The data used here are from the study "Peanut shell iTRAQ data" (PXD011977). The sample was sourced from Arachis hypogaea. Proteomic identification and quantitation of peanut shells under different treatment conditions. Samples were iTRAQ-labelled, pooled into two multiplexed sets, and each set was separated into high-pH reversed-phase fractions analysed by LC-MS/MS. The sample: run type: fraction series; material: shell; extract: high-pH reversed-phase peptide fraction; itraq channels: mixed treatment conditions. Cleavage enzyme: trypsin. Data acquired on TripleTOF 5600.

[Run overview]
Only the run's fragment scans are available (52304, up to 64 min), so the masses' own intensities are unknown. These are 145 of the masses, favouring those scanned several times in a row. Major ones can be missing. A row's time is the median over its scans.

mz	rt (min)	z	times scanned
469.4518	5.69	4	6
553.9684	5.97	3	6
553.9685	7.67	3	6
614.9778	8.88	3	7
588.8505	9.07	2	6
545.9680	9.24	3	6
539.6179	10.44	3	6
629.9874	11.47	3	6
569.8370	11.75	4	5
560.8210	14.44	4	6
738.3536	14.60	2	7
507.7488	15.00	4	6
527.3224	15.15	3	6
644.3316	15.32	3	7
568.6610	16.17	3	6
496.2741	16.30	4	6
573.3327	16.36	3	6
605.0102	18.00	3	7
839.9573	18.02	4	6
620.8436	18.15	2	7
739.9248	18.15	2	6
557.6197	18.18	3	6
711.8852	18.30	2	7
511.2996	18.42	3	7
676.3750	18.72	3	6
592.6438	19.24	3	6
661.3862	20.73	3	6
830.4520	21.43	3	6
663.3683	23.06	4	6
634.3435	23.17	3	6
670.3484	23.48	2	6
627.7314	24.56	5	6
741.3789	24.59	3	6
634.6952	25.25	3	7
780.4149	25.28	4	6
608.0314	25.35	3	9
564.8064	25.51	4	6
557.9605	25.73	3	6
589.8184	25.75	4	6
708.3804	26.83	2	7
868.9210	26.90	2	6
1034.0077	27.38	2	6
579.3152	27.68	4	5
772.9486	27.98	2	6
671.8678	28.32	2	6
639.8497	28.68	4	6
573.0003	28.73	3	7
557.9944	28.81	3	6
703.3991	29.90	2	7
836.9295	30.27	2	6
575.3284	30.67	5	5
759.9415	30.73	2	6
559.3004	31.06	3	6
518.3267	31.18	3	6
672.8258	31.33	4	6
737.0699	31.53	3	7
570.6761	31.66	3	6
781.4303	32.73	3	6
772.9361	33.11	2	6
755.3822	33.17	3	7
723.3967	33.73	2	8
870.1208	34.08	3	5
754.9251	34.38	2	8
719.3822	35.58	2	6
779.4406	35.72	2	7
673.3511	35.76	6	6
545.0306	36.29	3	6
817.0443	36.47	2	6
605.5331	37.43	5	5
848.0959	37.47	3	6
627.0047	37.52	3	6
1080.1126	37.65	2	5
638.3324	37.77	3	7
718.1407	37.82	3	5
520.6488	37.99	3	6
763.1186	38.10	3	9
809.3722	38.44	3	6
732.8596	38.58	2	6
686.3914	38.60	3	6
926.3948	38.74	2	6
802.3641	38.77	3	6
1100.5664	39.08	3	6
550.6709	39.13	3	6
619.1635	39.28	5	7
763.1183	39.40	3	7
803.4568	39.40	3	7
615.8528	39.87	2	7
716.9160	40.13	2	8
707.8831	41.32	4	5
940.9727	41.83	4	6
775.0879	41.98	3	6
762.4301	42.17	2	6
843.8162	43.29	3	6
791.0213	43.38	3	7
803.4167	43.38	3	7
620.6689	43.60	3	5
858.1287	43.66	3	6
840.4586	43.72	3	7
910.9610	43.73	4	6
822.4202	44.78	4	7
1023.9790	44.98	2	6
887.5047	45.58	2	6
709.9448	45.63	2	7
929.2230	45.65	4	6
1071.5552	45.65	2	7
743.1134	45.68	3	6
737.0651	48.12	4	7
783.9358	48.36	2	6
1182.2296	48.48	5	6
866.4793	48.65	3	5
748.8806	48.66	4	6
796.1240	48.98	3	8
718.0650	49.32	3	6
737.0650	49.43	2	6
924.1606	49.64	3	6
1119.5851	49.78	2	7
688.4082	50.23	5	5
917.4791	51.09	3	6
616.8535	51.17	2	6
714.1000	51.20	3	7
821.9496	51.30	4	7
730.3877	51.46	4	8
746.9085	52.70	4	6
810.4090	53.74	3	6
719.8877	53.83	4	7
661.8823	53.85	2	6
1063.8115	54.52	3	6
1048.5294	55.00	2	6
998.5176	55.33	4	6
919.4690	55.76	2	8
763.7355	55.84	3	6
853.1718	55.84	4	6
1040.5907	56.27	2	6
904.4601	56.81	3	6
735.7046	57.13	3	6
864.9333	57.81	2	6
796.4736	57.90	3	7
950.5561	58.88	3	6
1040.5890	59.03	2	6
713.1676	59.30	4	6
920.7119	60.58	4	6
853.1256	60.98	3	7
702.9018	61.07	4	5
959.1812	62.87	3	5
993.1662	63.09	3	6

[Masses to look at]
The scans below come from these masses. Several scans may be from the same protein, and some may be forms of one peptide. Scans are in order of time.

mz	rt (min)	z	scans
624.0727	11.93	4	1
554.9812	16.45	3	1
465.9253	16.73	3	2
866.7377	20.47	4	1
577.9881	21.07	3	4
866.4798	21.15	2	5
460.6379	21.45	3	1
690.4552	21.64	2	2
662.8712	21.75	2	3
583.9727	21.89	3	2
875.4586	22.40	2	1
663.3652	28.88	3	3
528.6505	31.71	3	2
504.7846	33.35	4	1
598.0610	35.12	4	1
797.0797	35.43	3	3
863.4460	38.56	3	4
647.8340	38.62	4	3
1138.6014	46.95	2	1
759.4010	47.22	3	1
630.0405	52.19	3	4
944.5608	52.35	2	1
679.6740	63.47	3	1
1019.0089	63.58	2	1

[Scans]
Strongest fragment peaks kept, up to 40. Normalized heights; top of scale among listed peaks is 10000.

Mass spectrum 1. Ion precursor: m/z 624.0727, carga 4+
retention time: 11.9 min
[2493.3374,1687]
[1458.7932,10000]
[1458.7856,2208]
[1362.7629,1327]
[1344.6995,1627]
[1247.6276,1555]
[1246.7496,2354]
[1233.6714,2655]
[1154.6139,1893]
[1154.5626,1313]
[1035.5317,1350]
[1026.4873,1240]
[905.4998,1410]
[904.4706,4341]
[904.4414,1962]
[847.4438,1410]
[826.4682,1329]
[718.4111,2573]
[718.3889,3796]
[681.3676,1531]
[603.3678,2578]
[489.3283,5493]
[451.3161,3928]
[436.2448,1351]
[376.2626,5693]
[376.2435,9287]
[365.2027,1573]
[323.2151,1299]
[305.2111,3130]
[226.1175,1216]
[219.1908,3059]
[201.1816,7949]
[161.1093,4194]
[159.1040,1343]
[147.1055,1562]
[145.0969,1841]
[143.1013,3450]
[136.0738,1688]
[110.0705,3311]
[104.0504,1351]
What each peak is: 451.3161 y1 +K(itraq8) | 826.4682 y4 +PFM | 1233.6714 y7 +HNR | 681.3676 y8++ +Q | 1458.7932 y9 +P | 376.2435 b1 +(itraq8)-A | 489.3283 b2 +I | 603.3678 b3 +N | 718.4111 b4 +D | 847.4438 b5 +E | 904.4706 b6 +G | 1344.6995 y8-NH3 | 226.1175 internal PQ | 104.0504 imm M | 110.0705 imm H | 305.2111 whole tag
Proposed sequence: (itraq8)-AINDEGMPQHNRPFMK(itraq8)
Probability correct: 0.99
Protein: Uncharacterized protein (Ahy_A02g009494, A0A445EH67)

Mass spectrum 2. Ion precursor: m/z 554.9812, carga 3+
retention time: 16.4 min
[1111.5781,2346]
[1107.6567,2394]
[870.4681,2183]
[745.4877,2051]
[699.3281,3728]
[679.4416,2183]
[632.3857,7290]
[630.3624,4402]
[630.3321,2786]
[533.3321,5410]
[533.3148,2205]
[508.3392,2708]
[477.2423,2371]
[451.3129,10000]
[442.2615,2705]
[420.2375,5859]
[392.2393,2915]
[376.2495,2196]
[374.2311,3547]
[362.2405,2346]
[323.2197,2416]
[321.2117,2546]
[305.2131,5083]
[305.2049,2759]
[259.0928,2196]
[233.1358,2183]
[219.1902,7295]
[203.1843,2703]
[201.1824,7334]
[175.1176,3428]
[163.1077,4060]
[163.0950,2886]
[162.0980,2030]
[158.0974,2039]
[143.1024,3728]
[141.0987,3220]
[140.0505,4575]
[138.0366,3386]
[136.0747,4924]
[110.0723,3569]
What each peak is: 175.1176 y1 +R | 533.3148 y5 | 630.3624 y6 +P | 420.2375 b1 +(itraq8)-D | 533.3321 b2 +I | 632.3857 b3 +V | 745.4877 b4 +I | 392.2393 a1 | 305.2131 whole tag
Proposed sequence: (itraq8)-DIVISSNPSISAR
Probability correct: 0.99
Protein: Alpha/beta hydrolase fold-3 domain-containing protein (Ahy_A05g025007, A0A445D7E7)

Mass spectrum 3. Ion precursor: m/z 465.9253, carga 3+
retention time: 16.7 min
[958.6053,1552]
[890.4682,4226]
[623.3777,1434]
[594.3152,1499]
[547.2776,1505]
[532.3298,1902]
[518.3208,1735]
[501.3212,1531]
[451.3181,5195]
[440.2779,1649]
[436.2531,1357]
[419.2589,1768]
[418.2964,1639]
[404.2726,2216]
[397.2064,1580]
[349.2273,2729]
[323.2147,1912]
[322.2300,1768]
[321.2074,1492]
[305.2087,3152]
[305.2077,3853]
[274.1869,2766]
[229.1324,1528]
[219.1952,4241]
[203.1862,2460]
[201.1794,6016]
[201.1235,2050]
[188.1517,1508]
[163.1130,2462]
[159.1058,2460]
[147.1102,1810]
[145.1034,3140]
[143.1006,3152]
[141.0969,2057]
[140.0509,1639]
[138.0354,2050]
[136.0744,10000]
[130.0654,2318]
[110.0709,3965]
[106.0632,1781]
What each peak is: 274.1869 y2 +VR | 547.2776 y5 +TGD | 436.2531 b1 +(itraq8)-M | 594.3152 b3 +AS
Proposed sequence: (itraq8)-MASLAATGDVR
Probability correct: 0.60
Protein: JmjC domain-containing protein (Ahy_B03g068262, A0A445A961), if the peptide is right

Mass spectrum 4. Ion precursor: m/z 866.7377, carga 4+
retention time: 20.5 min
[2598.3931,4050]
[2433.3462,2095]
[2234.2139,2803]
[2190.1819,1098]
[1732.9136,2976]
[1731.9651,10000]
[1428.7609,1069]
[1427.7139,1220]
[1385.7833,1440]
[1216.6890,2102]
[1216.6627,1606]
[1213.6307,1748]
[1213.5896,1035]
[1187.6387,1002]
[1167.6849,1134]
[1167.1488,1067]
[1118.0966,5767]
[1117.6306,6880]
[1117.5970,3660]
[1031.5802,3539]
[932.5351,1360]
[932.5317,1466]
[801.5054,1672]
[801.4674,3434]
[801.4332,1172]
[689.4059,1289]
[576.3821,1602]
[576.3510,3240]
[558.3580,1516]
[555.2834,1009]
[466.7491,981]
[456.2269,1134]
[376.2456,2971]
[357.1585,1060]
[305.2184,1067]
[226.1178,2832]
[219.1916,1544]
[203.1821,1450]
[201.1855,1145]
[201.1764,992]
What each peak is: 2234.2139 y18 | 1117.5970 y18++ | 1167.1488 y19++ +V | 1216.6890 y20++ +V | 376.2456 b1 +(itraq8)-A | 801.4674 b5 | 932.5317 b6 +M | 1031.5802 b7 +V | 558.3580 b3-H2O | 1731.9651 p++ | 357.1585 internal PQM | 456.2269 internal VPQM | 1118.0966 y18++ 13C
Proposed sequence: (itraq8)-ATVPQMVVVPSATGINRPTYPSSK(itraq8)PTR with an M+1 precursor
Probability correct: 0.60
Protein: Protein SGT1 homolog (Ahy_B05g073887, A0A444YXB6), if the peptide is right

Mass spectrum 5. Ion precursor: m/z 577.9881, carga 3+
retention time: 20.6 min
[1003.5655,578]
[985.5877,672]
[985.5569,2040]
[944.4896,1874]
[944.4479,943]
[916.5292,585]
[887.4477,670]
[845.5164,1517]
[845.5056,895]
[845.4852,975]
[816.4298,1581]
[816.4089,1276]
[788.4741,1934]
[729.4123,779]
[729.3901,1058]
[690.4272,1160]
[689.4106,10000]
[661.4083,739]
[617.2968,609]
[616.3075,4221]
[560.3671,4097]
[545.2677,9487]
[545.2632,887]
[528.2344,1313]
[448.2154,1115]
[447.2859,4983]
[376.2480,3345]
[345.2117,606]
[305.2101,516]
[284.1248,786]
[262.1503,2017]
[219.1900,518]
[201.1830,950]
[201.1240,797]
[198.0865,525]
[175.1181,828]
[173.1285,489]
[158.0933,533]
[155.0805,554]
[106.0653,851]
What each peak is: 175.1181 y1 +R | 262.1503 y2 +S | 448.2154 y4 +GE | 545.2677 y5 +P | 616.3075 y6 +A | 729.3901 y7 +L | 816.4298 y8 +S | 887.4477 y9 +A | 944.4896 y10 +G | 376.2480 b1 +(itraq8)-A | 447.2859 b2 +A | 560.3671 b3 +L | 689.4106 b4 +E | 788.4741 b5 +V | 845.5056 b6 +G | 916.5292 b7 +A | 1003.5655 b8 +S | 158.0933 y1-NH3 | 528.2344 y5-NH3 | 985.5569 b8-H2O | 155.0805 internal PG | 173.1285 internal SL-CO | 201.1240 internal SL | 284.1248 internal PGE | 305.2101 whole tag
Proposed sequence: (itraq8)-AALEVGASLAPGESR
Probability correct: 0.99
Protein: Protein SGT1 homolog (Ahy_B05g073887, A0A444YXB6)

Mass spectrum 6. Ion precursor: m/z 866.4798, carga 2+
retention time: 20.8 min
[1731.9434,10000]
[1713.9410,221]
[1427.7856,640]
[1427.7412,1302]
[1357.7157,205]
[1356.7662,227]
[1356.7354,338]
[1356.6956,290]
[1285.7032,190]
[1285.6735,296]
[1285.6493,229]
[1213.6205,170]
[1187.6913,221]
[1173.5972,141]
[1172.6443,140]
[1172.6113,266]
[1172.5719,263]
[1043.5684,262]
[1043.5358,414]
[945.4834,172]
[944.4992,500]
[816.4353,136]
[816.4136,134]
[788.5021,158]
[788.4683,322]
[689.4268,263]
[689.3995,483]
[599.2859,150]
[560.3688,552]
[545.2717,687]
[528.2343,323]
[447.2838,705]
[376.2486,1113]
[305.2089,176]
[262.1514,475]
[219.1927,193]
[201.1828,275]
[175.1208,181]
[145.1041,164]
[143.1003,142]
The same neutral mass as scan 5, in a different charge state and at about the same time. Shared peaks include scan 5's b2, b3, b4, b5, y1, y2, y5 and y8.
What each peak is: 175.1208 y1 +R | 262.1514 y2 +S | 545.2717 y5 +PGE | 816.4136 y8 +SLA | 1043.5358 y11 +VGA | 1172.5719 y12 +E | 1285.6735 y13 +L | 1356.6956 y14 +A | 376.2486 b1 +(itraq8)-A | 447.2838 b2 +A | 560.3688 b3 +L | 689.4268 b4 +E | 788.4683 b5 +V | 1187.6913 b10 | 528.2343 y5-NH3 | 599.2859 y6-NH3 | 1731.9434 p | 305.2089 whole tag
Proposed sequence: (itraq8)-AALEVGASLAPGESR
Probability correct: 0.99
Protein: Protein SGT1 homolog (Ahy_B05g073887, A0A444YXB6)

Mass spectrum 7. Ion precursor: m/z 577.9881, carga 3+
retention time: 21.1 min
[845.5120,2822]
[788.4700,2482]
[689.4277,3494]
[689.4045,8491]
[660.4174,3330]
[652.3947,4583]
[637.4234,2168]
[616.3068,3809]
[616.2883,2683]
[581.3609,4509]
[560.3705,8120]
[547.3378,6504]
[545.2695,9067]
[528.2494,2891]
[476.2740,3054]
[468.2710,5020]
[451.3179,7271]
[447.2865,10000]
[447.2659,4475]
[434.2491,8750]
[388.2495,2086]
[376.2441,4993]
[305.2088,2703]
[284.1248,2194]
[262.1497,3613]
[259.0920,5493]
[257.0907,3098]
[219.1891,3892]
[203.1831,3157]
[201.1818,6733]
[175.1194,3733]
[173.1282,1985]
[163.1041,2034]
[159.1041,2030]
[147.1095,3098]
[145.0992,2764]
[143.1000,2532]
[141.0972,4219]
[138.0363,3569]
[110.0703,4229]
The same precursor as scan 5 and at about the same time. Shared peaks include that scan's b3, b4, b5, b6, y1, y2, y5 and y6.
What each peak is: 175.1194 y1 +R | 262.1497 y2 +S | 545.2695 y5 +PGE | 616.3068 y6 +A | 376.2441 b1 +(itraq8)-A | 447.2865 b2 +A | 560.3705 b3 +L | 689.4045 b4 +E | 788.4700 b5 +V | 845.5120 b6 +G | 528.2494 y5-NH3 | 284.1248 internal PGE
Proposed sequence: (itraq8)-AALEVGASLAPGESR
Probability correct: 0.99
Protein: Protein SGT1 homolog (Ahy_B05g073887, A0A444YXB6)

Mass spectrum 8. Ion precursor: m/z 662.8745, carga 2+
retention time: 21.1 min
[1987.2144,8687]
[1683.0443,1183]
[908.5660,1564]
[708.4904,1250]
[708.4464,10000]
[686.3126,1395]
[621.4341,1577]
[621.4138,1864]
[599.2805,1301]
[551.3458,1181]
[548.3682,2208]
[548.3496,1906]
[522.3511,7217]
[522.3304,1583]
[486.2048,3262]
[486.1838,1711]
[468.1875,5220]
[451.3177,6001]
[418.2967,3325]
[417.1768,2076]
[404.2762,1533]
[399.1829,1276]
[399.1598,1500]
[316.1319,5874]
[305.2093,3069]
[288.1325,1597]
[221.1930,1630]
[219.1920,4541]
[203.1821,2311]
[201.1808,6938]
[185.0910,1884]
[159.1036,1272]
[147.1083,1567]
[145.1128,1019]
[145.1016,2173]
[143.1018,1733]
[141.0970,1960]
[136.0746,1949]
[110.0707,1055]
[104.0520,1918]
What each peak is: 451.3177 y1 +K(itraq8) | 522.3511 y2 +A | 621.4138 y3 +V | 708.4464 y4 +S | 908.5660 y6 +SI | 185.0910 b2 +(ac)-AA | 316.1319 b3 +M | 417.1768 b4 +T | 399.1598 b4-H2O | 486.2048 b5-H2O | 599.2805 b6-H2O | 686.3126 b7-H2O | 288.1325 a3 | 104.0520 imm M | 305.2093 whole tag
Proposed sequence: (ac)-AAMTSISVAK(itraq8)
Probability correct: 0.98
Protein: Alpha/beta hydrolase fold-3 domain-containing protein (Ahy_A05g025007, A0A445D7E7)

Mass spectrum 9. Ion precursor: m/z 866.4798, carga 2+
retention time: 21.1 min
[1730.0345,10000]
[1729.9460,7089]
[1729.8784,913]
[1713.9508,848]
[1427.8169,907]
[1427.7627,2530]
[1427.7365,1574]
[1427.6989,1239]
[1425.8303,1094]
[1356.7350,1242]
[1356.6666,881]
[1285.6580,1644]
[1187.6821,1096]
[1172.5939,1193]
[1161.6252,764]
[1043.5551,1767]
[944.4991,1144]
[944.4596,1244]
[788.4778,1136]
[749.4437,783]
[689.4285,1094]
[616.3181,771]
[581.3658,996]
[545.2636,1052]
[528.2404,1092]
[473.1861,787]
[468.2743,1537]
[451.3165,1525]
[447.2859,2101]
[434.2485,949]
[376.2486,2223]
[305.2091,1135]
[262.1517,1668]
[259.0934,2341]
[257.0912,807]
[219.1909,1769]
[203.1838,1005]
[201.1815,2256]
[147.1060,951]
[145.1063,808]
The same precursor as scan 6 and at about the same time. Recurring here: scan 6's b2, b5, b10, y2, y5, y11, y12 and y13.
What each peak is: 262.1517 y2 +SR | 545.2636 y5 +PGE | 1043.5551 y11 | 1172.5939 y12 +E | 1285.6580 y13 +L | 1356.7350 y14 +A | 376.2486 b1 +(itraq8)-A | 447.2859 b2 +A | 788.4778 b5 +LEV | 1187.6821 b10 | 528.2404 y5-NH3 | 305.2091 whole tag
Proposed sequence: (itraq8)-AALEVGASLAPGESR
Probability correct: 0.99
Protein: Protein SGT1 homolog (Ahy_B05g073887, A0A444YXB6)

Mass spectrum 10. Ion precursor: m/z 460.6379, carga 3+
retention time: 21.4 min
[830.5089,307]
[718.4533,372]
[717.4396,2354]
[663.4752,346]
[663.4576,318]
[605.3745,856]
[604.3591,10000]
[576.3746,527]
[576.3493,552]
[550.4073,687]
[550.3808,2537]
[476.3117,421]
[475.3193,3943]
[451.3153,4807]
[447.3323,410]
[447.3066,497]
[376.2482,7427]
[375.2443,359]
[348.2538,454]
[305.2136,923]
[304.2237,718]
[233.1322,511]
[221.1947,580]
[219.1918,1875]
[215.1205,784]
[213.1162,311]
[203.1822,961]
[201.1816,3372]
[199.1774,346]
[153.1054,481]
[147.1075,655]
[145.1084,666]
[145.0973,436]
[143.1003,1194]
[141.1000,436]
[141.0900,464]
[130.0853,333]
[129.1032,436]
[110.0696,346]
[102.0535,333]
What each peak is: 451.3153 y1 +K(itraq8) | 550.3808 y2 +V | 663.4752 y3 +L | 376.2482 b1 +(itraq8)-A | 475.3193 b2 +V | 604.3591 b3 +E | 717.4396 b4 +I | 348.2538 a1 | 576.3746 a3 | 102.0535 imm E | 305.2136 whole tag
Proposed sequence: (itraq8)-AVEILVK(itraq8)
Probability correct: 0.98
Protein: CTLH domain-containing protein (Ahy_A09g046666, A0A445BQL9)

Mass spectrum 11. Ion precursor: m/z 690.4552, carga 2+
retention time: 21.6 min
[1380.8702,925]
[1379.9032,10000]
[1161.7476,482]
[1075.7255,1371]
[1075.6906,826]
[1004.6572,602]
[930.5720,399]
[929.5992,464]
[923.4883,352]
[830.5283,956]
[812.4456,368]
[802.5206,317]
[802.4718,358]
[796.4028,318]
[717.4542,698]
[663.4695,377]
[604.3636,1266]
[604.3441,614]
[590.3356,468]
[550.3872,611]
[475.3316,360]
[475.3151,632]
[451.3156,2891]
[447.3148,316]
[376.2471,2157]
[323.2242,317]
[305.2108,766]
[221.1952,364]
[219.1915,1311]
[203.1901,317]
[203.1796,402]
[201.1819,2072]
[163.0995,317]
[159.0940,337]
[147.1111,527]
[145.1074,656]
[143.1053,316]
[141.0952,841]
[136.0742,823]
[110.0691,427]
The same neutral mass as scan 10, at another charge and at about the same time. Recurring here: that scan's b1, b2, b3, b4, y1, y2 and y3.
What each peak is: 451.3156 y1 +K(itraq8) | 550.3872 y2 +V | 663.4695 y3 +L | 1004.6572 y6 +VEI | 376.2471 b1 +(itraq8)-A | 475.3151 b2 +V | 604.3636 b3 +E | 717.4542 b4 +I | 830.5283 b5 +L | 929.5992 b6 +V | 447.3148 a2 | 1379.9032 p | 305.2108 whole tag
Proposed sequence: (itraq8)-AVEILVK(itraq8)
Probability correct: 0.99
Protein: CTLH domain-containing protein (Ahy_A09g046666, A0A445BQL9)

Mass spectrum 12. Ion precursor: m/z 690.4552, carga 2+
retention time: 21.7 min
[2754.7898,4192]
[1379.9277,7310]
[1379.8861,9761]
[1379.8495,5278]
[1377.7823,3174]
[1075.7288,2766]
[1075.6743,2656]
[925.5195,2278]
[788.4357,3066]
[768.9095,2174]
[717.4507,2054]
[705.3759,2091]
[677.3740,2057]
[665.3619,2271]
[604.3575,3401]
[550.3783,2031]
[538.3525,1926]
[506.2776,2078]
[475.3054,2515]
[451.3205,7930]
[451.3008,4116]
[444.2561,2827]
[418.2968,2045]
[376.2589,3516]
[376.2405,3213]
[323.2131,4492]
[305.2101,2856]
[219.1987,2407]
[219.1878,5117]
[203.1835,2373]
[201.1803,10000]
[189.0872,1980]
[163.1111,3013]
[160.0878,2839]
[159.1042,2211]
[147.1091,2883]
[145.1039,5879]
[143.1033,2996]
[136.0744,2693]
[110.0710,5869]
What each peak is: 451.3205 y1 +K(itraq8) | 550.3783 y2 +V | 418.2968 b1 +(itraq8)-L | 717.4507 b4 +IAD | 305.2101 whole tag
Proposed sequence: (itraq8)-LIADLVK(itraq8)
Probability correct: 0.30
Close rivals: (itraq8)-LAIDLVK(itraq8), 0.25
More than one sequence is compatible with the scan.

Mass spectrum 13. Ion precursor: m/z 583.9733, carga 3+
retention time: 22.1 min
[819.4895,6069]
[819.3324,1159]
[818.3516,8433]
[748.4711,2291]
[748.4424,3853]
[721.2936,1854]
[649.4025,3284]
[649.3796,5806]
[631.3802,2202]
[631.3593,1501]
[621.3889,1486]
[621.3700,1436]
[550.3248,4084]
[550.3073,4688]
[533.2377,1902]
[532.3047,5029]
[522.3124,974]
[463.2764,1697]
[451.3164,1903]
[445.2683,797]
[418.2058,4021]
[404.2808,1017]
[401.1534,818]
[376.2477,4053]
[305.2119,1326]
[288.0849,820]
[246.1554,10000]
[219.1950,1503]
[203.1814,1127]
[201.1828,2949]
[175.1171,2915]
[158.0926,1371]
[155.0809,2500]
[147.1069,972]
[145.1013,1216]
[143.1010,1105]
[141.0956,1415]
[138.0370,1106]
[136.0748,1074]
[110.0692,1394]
What each peak is: 175.1171 y1 +R | 246.1554 y2 +A | 418.2058 y4 +GD | 533.2377 y5 +N(deam) | 721.2936 y7 +GM | 818.3516 y8 +P | 376.2477 b1 +(itraq8)-A | 463.2764 b2 +S | 550.3073 b3 +S | 649.3796 b4 +V | 748.4424 b5 +V | 819.4895 b6 +A | 158.0926 y1-NH3 | 445.2683 b2-H2O | 532.3047 b3-H2O | 631.3802 b4-H2O | 522.3124 a3 | 621.3889 a4 | 155.0809 internal PG | 305.2119 whole tag
Proposed sequence: (itraq8)-ASSVVAIPGMN(deam)GDAR
Probability correct: 0.99
Protein: CTLH domain-containing protein (Ahy_A09g046666, A0A445BQL9)

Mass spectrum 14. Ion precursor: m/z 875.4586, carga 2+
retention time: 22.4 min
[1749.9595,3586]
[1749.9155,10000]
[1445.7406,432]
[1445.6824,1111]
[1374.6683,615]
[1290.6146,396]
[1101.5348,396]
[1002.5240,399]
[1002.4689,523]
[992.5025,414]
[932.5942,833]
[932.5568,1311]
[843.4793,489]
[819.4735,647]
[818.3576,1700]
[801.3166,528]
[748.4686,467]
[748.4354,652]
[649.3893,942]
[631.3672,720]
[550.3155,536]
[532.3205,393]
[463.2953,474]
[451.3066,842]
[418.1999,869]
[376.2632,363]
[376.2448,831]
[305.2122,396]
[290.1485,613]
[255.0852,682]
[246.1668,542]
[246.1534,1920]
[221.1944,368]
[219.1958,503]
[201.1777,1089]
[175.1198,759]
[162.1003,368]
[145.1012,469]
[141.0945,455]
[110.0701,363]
Same neutral mass as scan 13, at another charge and at about the same time. Shared peaks include that scan's b1, b3, b4, b6, y1, y2, y4 and y8.
What each peak is: 175.1198 y1 +R | 246.1534 y2 +A | 418.1999 y4 +GD | 818.3576 y8 | 1002.4689 y10 +AI | 1101.5348 y11 +V | 1374.6683 y14 +SSV | 376.2448 b1 +(itraq8)-A | 550.3155 b3 +SS | 649.3893 b4 +V | 819.4735 b6 +VA | 932.5568 b7 +I | 801.3166 y8-NH3 | 631.3672 b4-H2O | 1749.9155 p | 305.2122 whole tag
Proposed sequence: (itraq8)-ASSVVAIPGMN(deam)GDAR
Probability correct: 0.90
Protein: CTLH domain-containing protein (Ahy_A09g046666, A0A445BQL9)

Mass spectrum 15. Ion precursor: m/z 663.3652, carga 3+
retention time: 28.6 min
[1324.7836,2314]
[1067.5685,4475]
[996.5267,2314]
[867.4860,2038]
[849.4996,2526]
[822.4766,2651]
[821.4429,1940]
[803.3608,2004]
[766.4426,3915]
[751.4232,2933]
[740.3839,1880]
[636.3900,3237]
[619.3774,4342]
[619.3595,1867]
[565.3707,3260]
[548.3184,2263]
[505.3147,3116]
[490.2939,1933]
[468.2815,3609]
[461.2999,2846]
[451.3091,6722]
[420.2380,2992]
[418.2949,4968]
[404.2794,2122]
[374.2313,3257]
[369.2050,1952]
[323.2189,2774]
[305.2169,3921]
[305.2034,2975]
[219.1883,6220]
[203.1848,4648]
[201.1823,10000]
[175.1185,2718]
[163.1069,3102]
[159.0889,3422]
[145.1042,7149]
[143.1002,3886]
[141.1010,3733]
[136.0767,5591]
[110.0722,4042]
What each peak is: 565.3707 y2 +NK(itraq8) | 636.3900 y3 +A | 751.4232 y4 +D | 822.4766 y5 +A | 418.2949 b1 +(itraq8)-L | 619.3774 b3 +SN | 766.4426 b4 +F | 867.4860 b5 +T | 996.5267 b6 +E | 1067.5685 b7 +A
Proposed sequence: (itraq8)-LSNFTEAVADANK(itraq8)
Probability correct: 0.99
Protein: Protein SGT1 homolog (Ahy_B05g073887, A0A444YXB6)

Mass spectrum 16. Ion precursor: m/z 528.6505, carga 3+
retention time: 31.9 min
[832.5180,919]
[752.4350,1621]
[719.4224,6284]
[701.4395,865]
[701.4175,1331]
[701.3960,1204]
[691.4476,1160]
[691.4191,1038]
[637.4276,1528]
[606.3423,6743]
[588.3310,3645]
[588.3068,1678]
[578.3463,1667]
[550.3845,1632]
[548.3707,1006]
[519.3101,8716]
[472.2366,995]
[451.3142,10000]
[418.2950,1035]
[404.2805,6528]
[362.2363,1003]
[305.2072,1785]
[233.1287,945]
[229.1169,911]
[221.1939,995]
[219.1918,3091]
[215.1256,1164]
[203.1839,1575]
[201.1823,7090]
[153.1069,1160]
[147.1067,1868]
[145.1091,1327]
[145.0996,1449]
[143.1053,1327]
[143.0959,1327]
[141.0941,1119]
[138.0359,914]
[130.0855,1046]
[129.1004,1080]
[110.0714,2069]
What each peak is: 451.3142 y1 +K(itraq8) | 550.3845 y2 +V | 637.4276 y3 +S | 752.4350 y4 +D | 404.2805 b1 +(itraq8)-V | 519.3101 b2 +D | 606.3423 b3 +S | 719.4224 b4 +L | 832.5180 b5 +L | 588.3310 b3-H2O | 701.4175 b4-H2O | 578.3463 a3 | 229.1169 internal LD
Proposed sequence: (itraq8)-VDSLLDSVK(itraq8)
Probability correct: 0.99
Protein: Phosphoribosyl-AMP cyclohydrolase domain-containing protein (Ahy_B06g084447, A0A444YRX3)

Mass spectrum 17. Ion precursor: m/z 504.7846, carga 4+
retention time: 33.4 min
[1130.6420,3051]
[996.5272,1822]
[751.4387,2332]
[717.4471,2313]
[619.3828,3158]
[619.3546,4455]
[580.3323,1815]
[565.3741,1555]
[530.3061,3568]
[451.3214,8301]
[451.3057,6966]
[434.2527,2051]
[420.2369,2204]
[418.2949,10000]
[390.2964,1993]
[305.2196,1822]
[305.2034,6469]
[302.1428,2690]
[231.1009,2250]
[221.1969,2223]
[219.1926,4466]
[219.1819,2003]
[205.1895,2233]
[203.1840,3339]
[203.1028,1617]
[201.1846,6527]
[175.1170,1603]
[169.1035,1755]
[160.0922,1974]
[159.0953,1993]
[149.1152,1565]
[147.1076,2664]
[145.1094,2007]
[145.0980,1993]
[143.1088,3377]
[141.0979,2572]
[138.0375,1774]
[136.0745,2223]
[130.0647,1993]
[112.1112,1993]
What each peak is: 451.3214 y1 +K(itraq8) | 565.3741 y2 +N | 751.4387 y4 +DA | 418.2949 b1 +(itraq8)-L | 619.3828 b3 +SN | 996.5272 b6 +FTE | 390.2964 a1
Proposed sequence: (itraq8)-LSNFTEAVVDANK(itraq8)
Probability correct: 0.90
Protein: a variant or close relative of Protein SGT1 homolog (Ahy_B05g073887, A0A444YXB6)

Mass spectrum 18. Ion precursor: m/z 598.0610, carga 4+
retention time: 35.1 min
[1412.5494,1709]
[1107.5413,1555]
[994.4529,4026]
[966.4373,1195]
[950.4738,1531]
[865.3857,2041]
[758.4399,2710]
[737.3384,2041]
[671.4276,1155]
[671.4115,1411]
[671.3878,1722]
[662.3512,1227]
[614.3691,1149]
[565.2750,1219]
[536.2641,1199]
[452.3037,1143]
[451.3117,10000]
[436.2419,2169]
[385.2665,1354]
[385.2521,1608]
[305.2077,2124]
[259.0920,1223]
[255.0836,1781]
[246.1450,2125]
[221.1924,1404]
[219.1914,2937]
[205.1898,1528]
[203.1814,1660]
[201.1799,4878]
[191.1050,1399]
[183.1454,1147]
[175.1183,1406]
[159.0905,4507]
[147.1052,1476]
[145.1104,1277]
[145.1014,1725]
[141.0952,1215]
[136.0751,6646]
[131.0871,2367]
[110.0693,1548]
What each peak is: 451.3117 y1 +K(itraq8) | 671.4115 y3 +GY | 758.4399 y4 +S | 737.3384 b4 | 865.3857 b5 +Q | 994.4529 b6 +E | 1107.5413 b7 +I | 136.0751 imm Y | 159.0905 imm W
Proposed sequence: (itraq8)-MEGDQEIWAGPLSGYK(itraq8)
Probability correct: 0.90
Protein: a variant or close relative of Alpha-galactosidase (Ahy_A04g018690, A0A445DEB0)

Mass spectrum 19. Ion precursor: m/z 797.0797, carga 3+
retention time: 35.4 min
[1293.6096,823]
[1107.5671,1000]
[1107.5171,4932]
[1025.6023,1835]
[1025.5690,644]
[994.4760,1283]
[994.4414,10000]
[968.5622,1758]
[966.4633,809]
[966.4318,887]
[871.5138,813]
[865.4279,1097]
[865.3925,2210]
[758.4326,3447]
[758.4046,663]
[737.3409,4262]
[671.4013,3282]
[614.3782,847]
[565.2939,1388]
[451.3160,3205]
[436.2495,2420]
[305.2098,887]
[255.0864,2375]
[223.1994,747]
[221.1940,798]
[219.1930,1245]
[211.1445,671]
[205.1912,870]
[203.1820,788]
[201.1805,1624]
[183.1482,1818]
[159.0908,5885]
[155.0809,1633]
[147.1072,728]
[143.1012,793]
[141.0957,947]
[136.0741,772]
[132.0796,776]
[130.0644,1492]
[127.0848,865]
Same neutral mass as scan 18, in a different charge state and at about the same time. Recurring here: scan 18's b4, b5, b6, b7, y1, y3 and y4.
What each peak is: 451.3160 y1 +K(itraq8) | 614.3782 y2 +Y | 671.4013 y3 +G | 758.4326 y4 +S | 871.5138 y5 +L | 968.5622 y6 +P | 436.2495 b1 +(itraq8)-M | 565.2939 b2 +E | 737.3409 b4 +GD | 865.3925 b5 +Q | 994.4414 b6 +E | 1107.5171 b7 +I | 1293.6096 b8 +W | 127.0848 internal GP-CO | 155.0809 internal GP | 183.1482 internal PL-CO | 211.1445 internal PL | 136.0741 imm Y | 159.0908 imm W | 305.2098 whole tag
Proposed sequence: (itraq8)-MEGDQEIWAGPLSGYK(itraq8)
Probability correct: 0.99
Protein: a variant or close relative of Alpha-galactosidase (Ahy_A04g018690, A0A445DEB0)

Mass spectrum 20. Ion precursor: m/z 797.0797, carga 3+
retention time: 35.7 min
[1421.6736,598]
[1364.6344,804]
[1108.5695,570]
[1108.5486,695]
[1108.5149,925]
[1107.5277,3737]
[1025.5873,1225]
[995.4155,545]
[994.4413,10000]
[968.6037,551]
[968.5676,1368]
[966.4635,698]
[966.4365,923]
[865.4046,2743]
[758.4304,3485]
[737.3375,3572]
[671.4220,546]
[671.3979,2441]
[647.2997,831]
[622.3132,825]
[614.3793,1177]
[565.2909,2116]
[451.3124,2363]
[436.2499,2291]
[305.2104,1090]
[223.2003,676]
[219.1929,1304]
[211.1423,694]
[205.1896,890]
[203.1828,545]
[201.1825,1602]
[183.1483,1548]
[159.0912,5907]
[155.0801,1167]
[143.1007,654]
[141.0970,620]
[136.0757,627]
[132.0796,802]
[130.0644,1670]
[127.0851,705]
Same precursor as scan 19 and at about the same time. Shared peaks include that scan's b5, b6, b7, y1, y2, y3, y4 and y6.
What each peak is: 451.3124 y1 +K(itraq8) | 614.3793 y2 +Y | 671.3979 y3 +G | 758.4304 y4 +S | 968.5676 y6 +PL | 1025.5873 y7 +G | 436.2499 b1 +(itraq8)-M | 565.2909 b2 +E | 622.3132 b3 +G | 737.3375 b4 +D | 865.4046 b5 +Q | 994.4413 b6 +E | 1107.5277 b7 +I | 1364.6344 b9 +WA | 1421.6736 b10 +G | 127.0851 internal GP-CO | 155.0801 internal GP | 183.1483 internal PL-CO | 211.1423 internal PL | 136.0757 imm Y | 159.0912 imm W | 305.2104 whole tag
Proposed sequence: (itraq8)-MEGDQEIWAGPLSGYK(itraq8)
Probability correct: 0.99
Protein: a variant or close relative of Alpha-galactosidase (Ahy_A04g018690, A0A445DEB0)

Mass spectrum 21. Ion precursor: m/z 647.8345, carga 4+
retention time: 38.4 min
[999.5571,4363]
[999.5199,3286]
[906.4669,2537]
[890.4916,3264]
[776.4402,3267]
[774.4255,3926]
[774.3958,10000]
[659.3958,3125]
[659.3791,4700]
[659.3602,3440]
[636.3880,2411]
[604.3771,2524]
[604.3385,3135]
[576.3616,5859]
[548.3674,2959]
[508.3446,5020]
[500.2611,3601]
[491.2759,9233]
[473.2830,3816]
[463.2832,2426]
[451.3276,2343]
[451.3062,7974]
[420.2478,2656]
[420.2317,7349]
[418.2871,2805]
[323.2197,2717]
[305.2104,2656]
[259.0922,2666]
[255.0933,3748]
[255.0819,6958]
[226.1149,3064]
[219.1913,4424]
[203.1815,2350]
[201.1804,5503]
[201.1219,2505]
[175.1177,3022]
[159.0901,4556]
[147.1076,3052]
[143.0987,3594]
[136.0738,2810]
What each peak is: 175.1177 y1 +R | 473.2830 y4 +VQA | 659.3791 y6 +SV | 774.3958 y7 +N(deam) | 999.5199 y9 +PQ | 500.2611 y9++ | 420.2317 b1 +(itraq8)-N(deam) | 491.2759 b2 +A | 776.4402 b5 +ITA | 890.4916 b6 +N | 463.2832 a2 | 576.3616 a3 | 226.1149 internal PQ | 159.0901 imm W | 305.2104 whole tag
Proposed sequence: (itraq8)-N(deam)AITANWDDIGIPQN(deam)SVVQAR
Probability correct: 0.85
Protein: Alpha-galactosidase (Ahy_A04g018690, A0A445DEB0)

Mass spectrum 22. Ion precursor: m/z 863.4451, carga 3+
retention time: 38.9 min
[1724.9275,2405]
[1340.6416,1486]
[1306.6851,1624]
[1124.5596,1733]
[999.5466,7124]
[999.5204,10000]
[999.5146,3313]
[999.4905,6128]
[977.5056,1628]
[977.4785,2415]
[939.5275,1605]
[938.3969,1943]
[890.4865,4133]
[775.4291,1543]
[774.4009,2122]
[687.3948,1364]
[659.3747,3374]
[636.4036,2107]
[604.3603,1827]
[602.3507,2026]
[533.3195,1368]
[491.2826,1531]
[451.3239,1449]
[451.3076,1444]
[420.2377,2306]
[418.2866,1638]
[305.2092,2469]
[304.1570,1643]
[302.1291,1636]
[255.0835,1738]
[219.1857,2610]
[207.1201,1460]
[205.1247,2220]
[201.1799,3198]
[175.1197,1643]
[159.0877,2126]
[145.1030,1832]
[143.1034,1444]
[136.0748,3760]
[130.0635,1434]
Same neutral mass as scan 21, in a different charge state and at about the same time. Shared peaks include scan 21's b1, b2, b6, y1, y6, y7 and y9.
What each peak is: 175.1197 y1 +R | 659.3747 y6 | 774.4009 y7 +N(deam) | 999.5204 y9 +PQ | 420.2377 b1 +(itraq8)-N(deam) | 491.2826 b2 +A | 604.3603 b3 +I | 890.4865 b6 +TAN | 687.3948 b4-H2O
Proposed sequence: (itraq8)-N(deam)AITANWDDIGIPQN(deam)SVVQAR
Probability correct: 0.80
Protein: Alpha-galactosidase (Ahy_A04g018690, A0A445DEB0), if the peptide is right

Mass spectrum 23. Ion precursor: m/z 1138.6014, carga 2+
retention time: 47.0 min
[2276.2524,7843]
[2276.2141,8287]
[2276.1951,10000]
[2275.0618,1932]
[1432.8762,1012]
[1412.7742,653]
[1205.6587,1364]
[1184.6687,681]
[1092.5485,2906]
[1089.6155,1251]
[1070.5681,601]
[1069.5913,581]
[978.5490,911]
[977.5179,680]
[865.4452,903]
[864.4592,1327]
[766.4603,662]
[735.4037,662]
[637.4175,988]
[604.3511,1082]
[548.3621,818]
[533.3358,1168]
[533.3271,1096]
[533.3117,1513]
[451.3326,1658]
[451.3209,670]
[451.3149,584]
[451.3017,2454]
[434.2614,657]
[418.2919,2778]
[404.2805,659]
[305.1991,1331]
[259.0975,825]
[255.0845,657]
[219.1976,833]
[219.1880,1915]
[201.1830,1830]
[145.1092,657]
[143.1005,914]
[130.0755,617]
What each peak is: 451.3209 y1 +K(itraq8) | 637.4175 y3 +SV | 766.4603 y4 +E | 1184.6687 y8 | 1412.7742 y10 +LD | 418.2919 b1 +(itraq8)-L | 533.3271 b2 +D | 604.3511 b3 +A | 735.4037 b4 +M | 864.4592 b5 +E | 977.5179 b6 +L | 1092.5485 b7 +D | 1205.6587 b8 +L | 2276.2141 p
Proposed sequence: (itraq8)-LDAMELDLSSMESVK(itraq8)
Probability correct: 0.99
Protein: Short-chain dehydrogenase TIC 32 (Ahy_A09g042502, A0A445BG39)

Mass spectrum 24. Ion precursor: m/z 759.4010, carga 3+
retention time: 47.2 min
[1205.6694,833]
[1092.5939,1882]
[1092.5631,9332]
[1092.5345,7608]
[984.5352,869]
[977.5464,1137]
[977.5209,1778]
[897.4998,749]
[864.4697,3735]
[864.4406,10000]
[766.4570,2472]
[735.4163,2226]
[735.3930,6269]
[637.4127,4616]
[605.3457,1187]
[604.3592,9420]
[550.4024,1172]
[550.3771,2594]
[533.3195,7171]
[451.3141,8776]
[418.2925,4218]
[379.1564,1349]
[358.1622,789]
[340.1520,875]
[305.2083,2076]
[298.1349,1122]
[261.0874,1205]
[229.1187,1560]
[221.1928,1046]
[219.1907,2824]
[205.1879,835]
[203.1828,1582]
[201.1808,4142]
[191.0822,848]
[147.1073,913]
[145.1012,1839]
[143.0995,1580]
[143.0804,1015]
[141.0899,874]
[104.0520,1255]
Same neutral mass as scan 23, in a different charge state and at about the same time. Recurring here: that scan's b3, b4, b5, b6, b7, y1, y3 and y4.
What each peak is: 451.3141 y1 +K(itraq8) | 550.3771 y2 +V | 637.4127 y3 +S | 766.4570 y4 +E | 897.4998 y5 +M | 984.5352 y6 +S | 418.2925 b1 +(itraq8)-L | 533.3195 b2 +D | 604.3592 b3 +A | 735.3930 b4 +M | 864.4406 b5 +E | 977.5209 b6 +L | 1092.5631 b7 +D | 229.1187 internal LD | 261.0874 internal ME | 104.0520 imm M | 305.2083 whole tag
Proposed sequence: (itraq8)-LDAMELDLSSMESVK(itraq8)
Probability correct: 0.99
Protein: Short-chain dehydrogenase TIC 32 (Ahy_A09g042502, A0A445BG39)

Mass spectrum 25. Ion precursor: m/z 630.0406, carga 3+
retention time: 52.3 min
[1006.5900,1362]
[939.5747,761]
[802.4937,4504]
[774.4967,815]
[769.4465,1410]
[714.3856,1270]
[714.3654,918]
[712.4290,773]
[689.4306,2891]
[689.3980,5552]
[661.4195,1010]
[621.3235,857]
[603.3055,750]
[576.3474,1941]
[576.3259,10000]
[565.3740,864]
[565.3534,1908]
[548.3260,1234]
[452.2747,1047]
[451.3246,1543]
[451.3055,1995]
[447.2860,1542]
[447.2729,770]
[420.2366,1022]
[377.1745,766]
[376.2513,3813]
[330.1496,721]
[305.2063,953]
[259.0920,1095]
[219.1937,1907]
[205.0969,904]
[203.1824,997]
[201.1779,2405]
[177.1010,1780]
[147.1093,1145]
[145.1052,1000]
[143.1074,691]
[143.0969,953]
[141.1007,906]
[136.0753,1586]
What each peak is: 451.3246 y1 +K(itraq8) | 565.3534 y2 +N | 712.4290 y3 +F | 769.4465 y4 +G | 939.5747 y6 +GL | 376.2513 b1 +(itraq8)-A | 447.2860 b2 +A | 576.3259 b3 +E | 802.4937 b5 +IL | 1006.5900 b7 +FG | 548.3260 a3 | 774.4967 a5 | 177.1010 internal FG-CO | 205.0969 internal FG
Proposed sequence: (itraq8)-AAEILFGLGFNK(itraq8)
Probability correct: 0.99
Protein: ABC transporter domain-containing protein (Ahy_A08g039361, A0A445BWK1)

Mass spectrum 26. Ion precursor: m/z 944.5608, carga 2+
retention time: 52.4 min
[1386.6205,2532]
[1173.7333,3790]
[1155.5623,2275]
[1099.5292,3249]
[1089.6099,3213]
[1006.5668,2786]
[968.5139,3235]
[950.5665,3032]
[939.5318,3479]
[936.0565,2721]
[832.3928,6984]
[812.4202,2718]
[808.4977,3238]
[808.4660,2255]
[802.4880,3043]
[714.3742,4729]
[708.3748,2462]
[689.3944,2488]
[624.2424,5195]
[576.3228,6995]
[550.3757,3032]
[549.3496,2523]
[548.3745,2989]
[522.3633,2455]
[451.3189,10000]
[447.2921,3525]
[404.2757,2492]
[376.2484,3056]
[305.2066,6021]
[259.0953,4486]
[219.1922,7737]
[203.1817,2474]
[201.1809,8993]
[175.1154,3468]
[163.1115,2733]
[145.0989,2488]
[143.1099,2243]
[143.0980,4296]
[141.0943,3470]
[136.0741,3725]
The same neutral mass as scan 25, at another charge and at about the same time. Shared peaks include that scan's b1, b2, b3, b5 and y1.
What each peak is: 451.3189 y1 +K(itraq8) | 376.2484 b1 +(itraq8)-A | 447.2921 b2 +A | 576.3228 b3 +E | 802.4880 b5 +IL | 936.0565 p-NH3++
Proposed sequence: (itraq8)-AAEILFGLGFNK(itraq8)
Probability correct: 0.90
Protein: ABC transporter domain-containing protein (Ahy_A08g039361, A0A445BWK1)

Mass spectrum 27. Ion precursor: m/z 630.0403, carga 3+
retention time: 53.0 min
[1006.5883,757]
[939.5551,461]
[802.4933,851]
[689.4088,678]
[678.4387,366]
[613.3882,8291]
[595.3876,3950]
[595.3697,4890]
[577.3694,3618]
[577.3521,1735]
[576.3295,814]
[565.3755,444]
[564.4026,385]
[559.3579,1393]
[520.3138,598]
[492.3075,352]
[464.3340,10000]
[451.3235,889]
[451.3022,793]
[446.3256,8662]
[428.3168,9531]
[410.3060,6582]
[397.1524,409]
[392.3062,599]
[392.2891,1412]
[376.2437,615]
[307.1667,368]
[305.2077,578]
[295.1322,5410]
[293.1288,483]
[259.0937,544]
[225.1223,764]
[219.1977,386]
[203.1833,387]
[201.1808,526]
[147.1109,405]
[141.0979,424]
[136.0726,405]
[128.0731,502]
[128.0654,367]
Same precursor as scan 25. The peaks in common include that scan's b1, b3, b5, b7, y1 and y6.
What each peak is: 451.3235 y1 +K(itraq8) | 939.5551 y6 | 376.2437 b1 +(itraq8)-A | 576.3295 b3 +AE | 689.4088 b4 +I | 802.4933 b5 +L | 1006.5883 b7 +FG
Proposed sequence: (itraq8)-AAEILFGLGFNK(itraq8)
Probability correct: 0.90
Protein: ABC transporter domain-containing protein (Ahy_A08g039361, A0A445BWK1)

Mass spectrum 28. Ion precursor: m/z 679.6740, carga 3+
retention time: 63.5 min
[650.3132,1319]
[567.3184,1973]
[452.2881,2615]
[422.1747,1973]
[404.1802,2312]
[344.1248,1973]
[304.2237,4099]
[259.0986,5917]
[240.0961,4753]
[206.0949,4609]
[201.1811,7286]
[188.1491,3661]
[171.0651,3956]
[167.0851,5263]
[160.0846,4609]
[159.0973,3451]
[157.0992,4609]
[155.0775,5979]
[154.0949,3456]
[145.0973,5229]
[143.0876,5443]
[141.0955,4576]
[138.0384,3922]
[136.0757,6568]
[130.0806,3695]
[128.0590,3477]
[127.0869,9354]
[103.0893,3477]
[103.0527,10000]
What each peak is: 452.2881 b1 +(itraq8)-F | 567.3184 b2 +D
Proposed sequence: (itraq8)-FDTATILQAMETAFSS
Probability correct: 0.60
Protein: Nudix hydrolase domain-containing protein (Ahy_B09g094550, A0A444XBH7), if the peptide is right

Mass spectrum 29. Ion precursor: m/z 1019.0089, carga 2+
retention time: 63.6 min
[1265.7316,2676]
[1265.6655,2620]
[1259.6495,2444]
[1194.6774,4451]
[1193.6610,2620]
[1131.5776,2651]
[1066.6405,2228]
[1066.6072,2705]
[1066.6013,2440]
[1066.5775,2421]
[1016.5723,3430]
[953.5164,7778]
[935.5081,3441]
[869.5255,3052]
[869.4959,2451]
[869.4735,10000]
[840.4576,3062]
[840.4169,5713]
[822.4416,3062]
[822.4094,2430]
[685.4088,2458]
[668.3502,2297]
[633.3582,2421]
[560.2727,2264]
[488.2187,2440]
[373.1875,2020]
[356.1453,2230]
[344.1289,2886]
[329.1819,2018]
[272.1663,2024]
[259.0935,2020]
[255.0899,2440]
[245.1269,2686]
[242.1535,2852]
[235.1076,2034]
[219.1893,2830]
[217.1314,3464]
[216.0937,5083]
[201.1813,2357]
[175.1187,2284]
What each peak is: 668.3502 b3 +(itraq8)-FDT | 953.5164 b6 +ATI | 1066.6072 b7 +L | 1194.6774 b8 +Q | 822.4416 b5-H2O | 935.5081 b6-H2O
Proposed sequence: (itraq8)-FDTATILQAMETAFSS
Probability correct: 0.90
Protein: Nudix hydrolase domain-containing protein (Ahy_B09g094550, A0A444XBH7)

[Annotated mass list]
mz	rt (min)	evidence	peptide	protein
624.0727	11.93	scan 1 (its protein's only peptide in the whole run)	(itraq8)-AINDEGMPQHNRPFMK(itraq8)	Uncharacterized protein (A0A445EH67) (rests on one peptide)
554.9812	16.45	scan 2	(itraq8)-DIVISSNPSISAR	Alpha/beta hydrolase fold-3 domain-containing protein (A0A445D7E7)
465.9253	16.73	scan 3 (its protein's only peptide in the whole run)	(itraq8)-MASLAATGDVR (uncertain)	JmjC domain-containing protein (A0A445A961), if the peptide is right (rests on one peptide)
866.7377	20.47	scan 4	(itraq8)-ATVPQMVVVPSATGINRPTYPSSK(itraq8)PTR with an M+1 precursor (uncertain)	Protein SGT1 homolog (A0A444YXB6), if the peptide is right
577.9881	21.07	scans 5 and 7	(itraq8)-AALEVGASLAPGESR	Protein SGT1 homolog (A0A444YXB6)
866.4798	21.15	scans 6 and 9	(itraq8)-AALEVGASLAPGESR	Protein SGT1 homolog (A0A444YXB6)
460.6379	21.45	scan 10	(itraq8)-AVEILVK(itraq8)	CTLH domain-containing protein (A0A445BQL9)
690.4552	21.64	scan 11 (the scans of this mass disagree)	(itraq8)-AVEILVK(itraq8)	CTLH domain-containing protein (A0A445BQL9)
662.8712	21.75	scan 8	(ac)-AAMTSISVAK(itraq8)	Alpha/beta hydrolase fold-3 domain-containing protein (A0A445D7E7)
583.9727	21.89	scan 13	(itraq8)-ASSVVAIPGMN(deam)GDAR	CTLH domain-containing protein (A0A445BQL9)
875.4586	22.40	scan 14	(itraq8)-ASSVVAIPGMN(deam)GDAR	CTLH domain-containing protein (A0A445BQL9)
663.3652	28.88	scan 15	(itraq8)-LSNFTEAVADANK(itraq8)	Protein SGT1 homolog (A0A444YXB6)
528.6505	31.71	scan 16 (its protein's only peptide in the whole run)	(itraq8)-VDSLLDSVK(itraq8)	Phosphoribosyl-AMP cyclohydrolase domain-containing protein (A0A444YRX3) (rests on one peptide)
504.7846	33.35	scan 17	(itraq8)-LSNFTEAVVDANK(itraq8)	a variant or close relative of Protein SGT1 homolog (A0A444YXB6)
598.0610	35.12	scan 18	(itraq8)-MEGDQEIWAGPLSGYK(itraq8)	a variant or close relative of Alpha-galactosidase (A0A445DEB0)
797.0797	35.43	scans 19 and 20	(itraq8)-MEGDQEIWAGPLSGYK(itraq8)	a variant or close relative of Alpha-galactosidase (A0A445DEB0)
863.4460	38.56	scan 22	(itraq8)-N(deam)AITANWDDIGIPQN(deam)SVVQAR (uncertain)	Alpha-galactosidase (A0A445DEB0), if the peptide is right
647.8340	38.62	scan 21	(itraq8)-N(deam)AITANWDDIGIPQN(deam)SVVQAR	Alpha-galactosidase (A0A445DEB0)
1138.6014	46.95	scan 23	(itraq8)-LDAMELDLSSMESVK(itraq8)	Short-chain dehydrogenase TIC 32 (A0A445BG39)
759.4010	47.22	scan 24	(itraq8)-LDAMELDLSSMESVK(itraq8)	Short-chain dehydrogenase TIC 32 (A0A445BG39)
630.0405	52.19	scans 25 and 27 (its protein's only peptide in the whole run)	(itraq8)-AAEILFGLGFNK(itraq8)	ABC transporter domain-containing protein (A0A445BWK1) (rests on one peptide)
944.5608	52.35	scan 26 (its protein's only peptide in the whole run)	(itraq8)-AAEILFGLGFNK(itraq8)	ABC transporter domain-containing protein (A0A445BWK1) (rests on one peptide)
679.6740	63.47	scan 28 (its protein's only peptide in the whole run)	(itraq8)-FDTATILQAMETAFSS (uncertain)	Nudix hydrolase domain-containing protein (A0A444XBH7), if the peptide is right (rests on one peptide)
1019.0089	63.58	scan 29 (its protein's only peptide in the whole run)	(itraq8)-FDTATILQAMETAFSS	Nudix hydrolase domain-containing protein (A0A444XBH7) (rests on one peptide)

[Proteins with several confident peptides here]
- Scans 2 and 8: 2 peptides of Alpha/beta hydrolase fold-3 domain-containing protein (Ahy_A05g025007, A0A445D7E7). These scans cover residues 2-11 and 54-66 of its 327 residues.
- Scans 5, 6, 7, 9, 15 and 17: 3 peptides of Protein SGT1 homolog (Ahy_B05g073887, A0A444YXB6) or of its close relatives. Scan 4 may belong here too.
- Scans 10, 11, 13 and 14: 2 peptides of CTLH domain-containing protein (Ahy_A09g046666, A0A445BQL9). These scans cover residues 93-99 and 721-735 of its 1138 residues.
- Scans 18, 19, 20 and 21: 2 peptides of Alpha-galactosidase (Ahy_A04g018690, A0A445DEB0) or of its close relatives. Scan 22 may belong here too.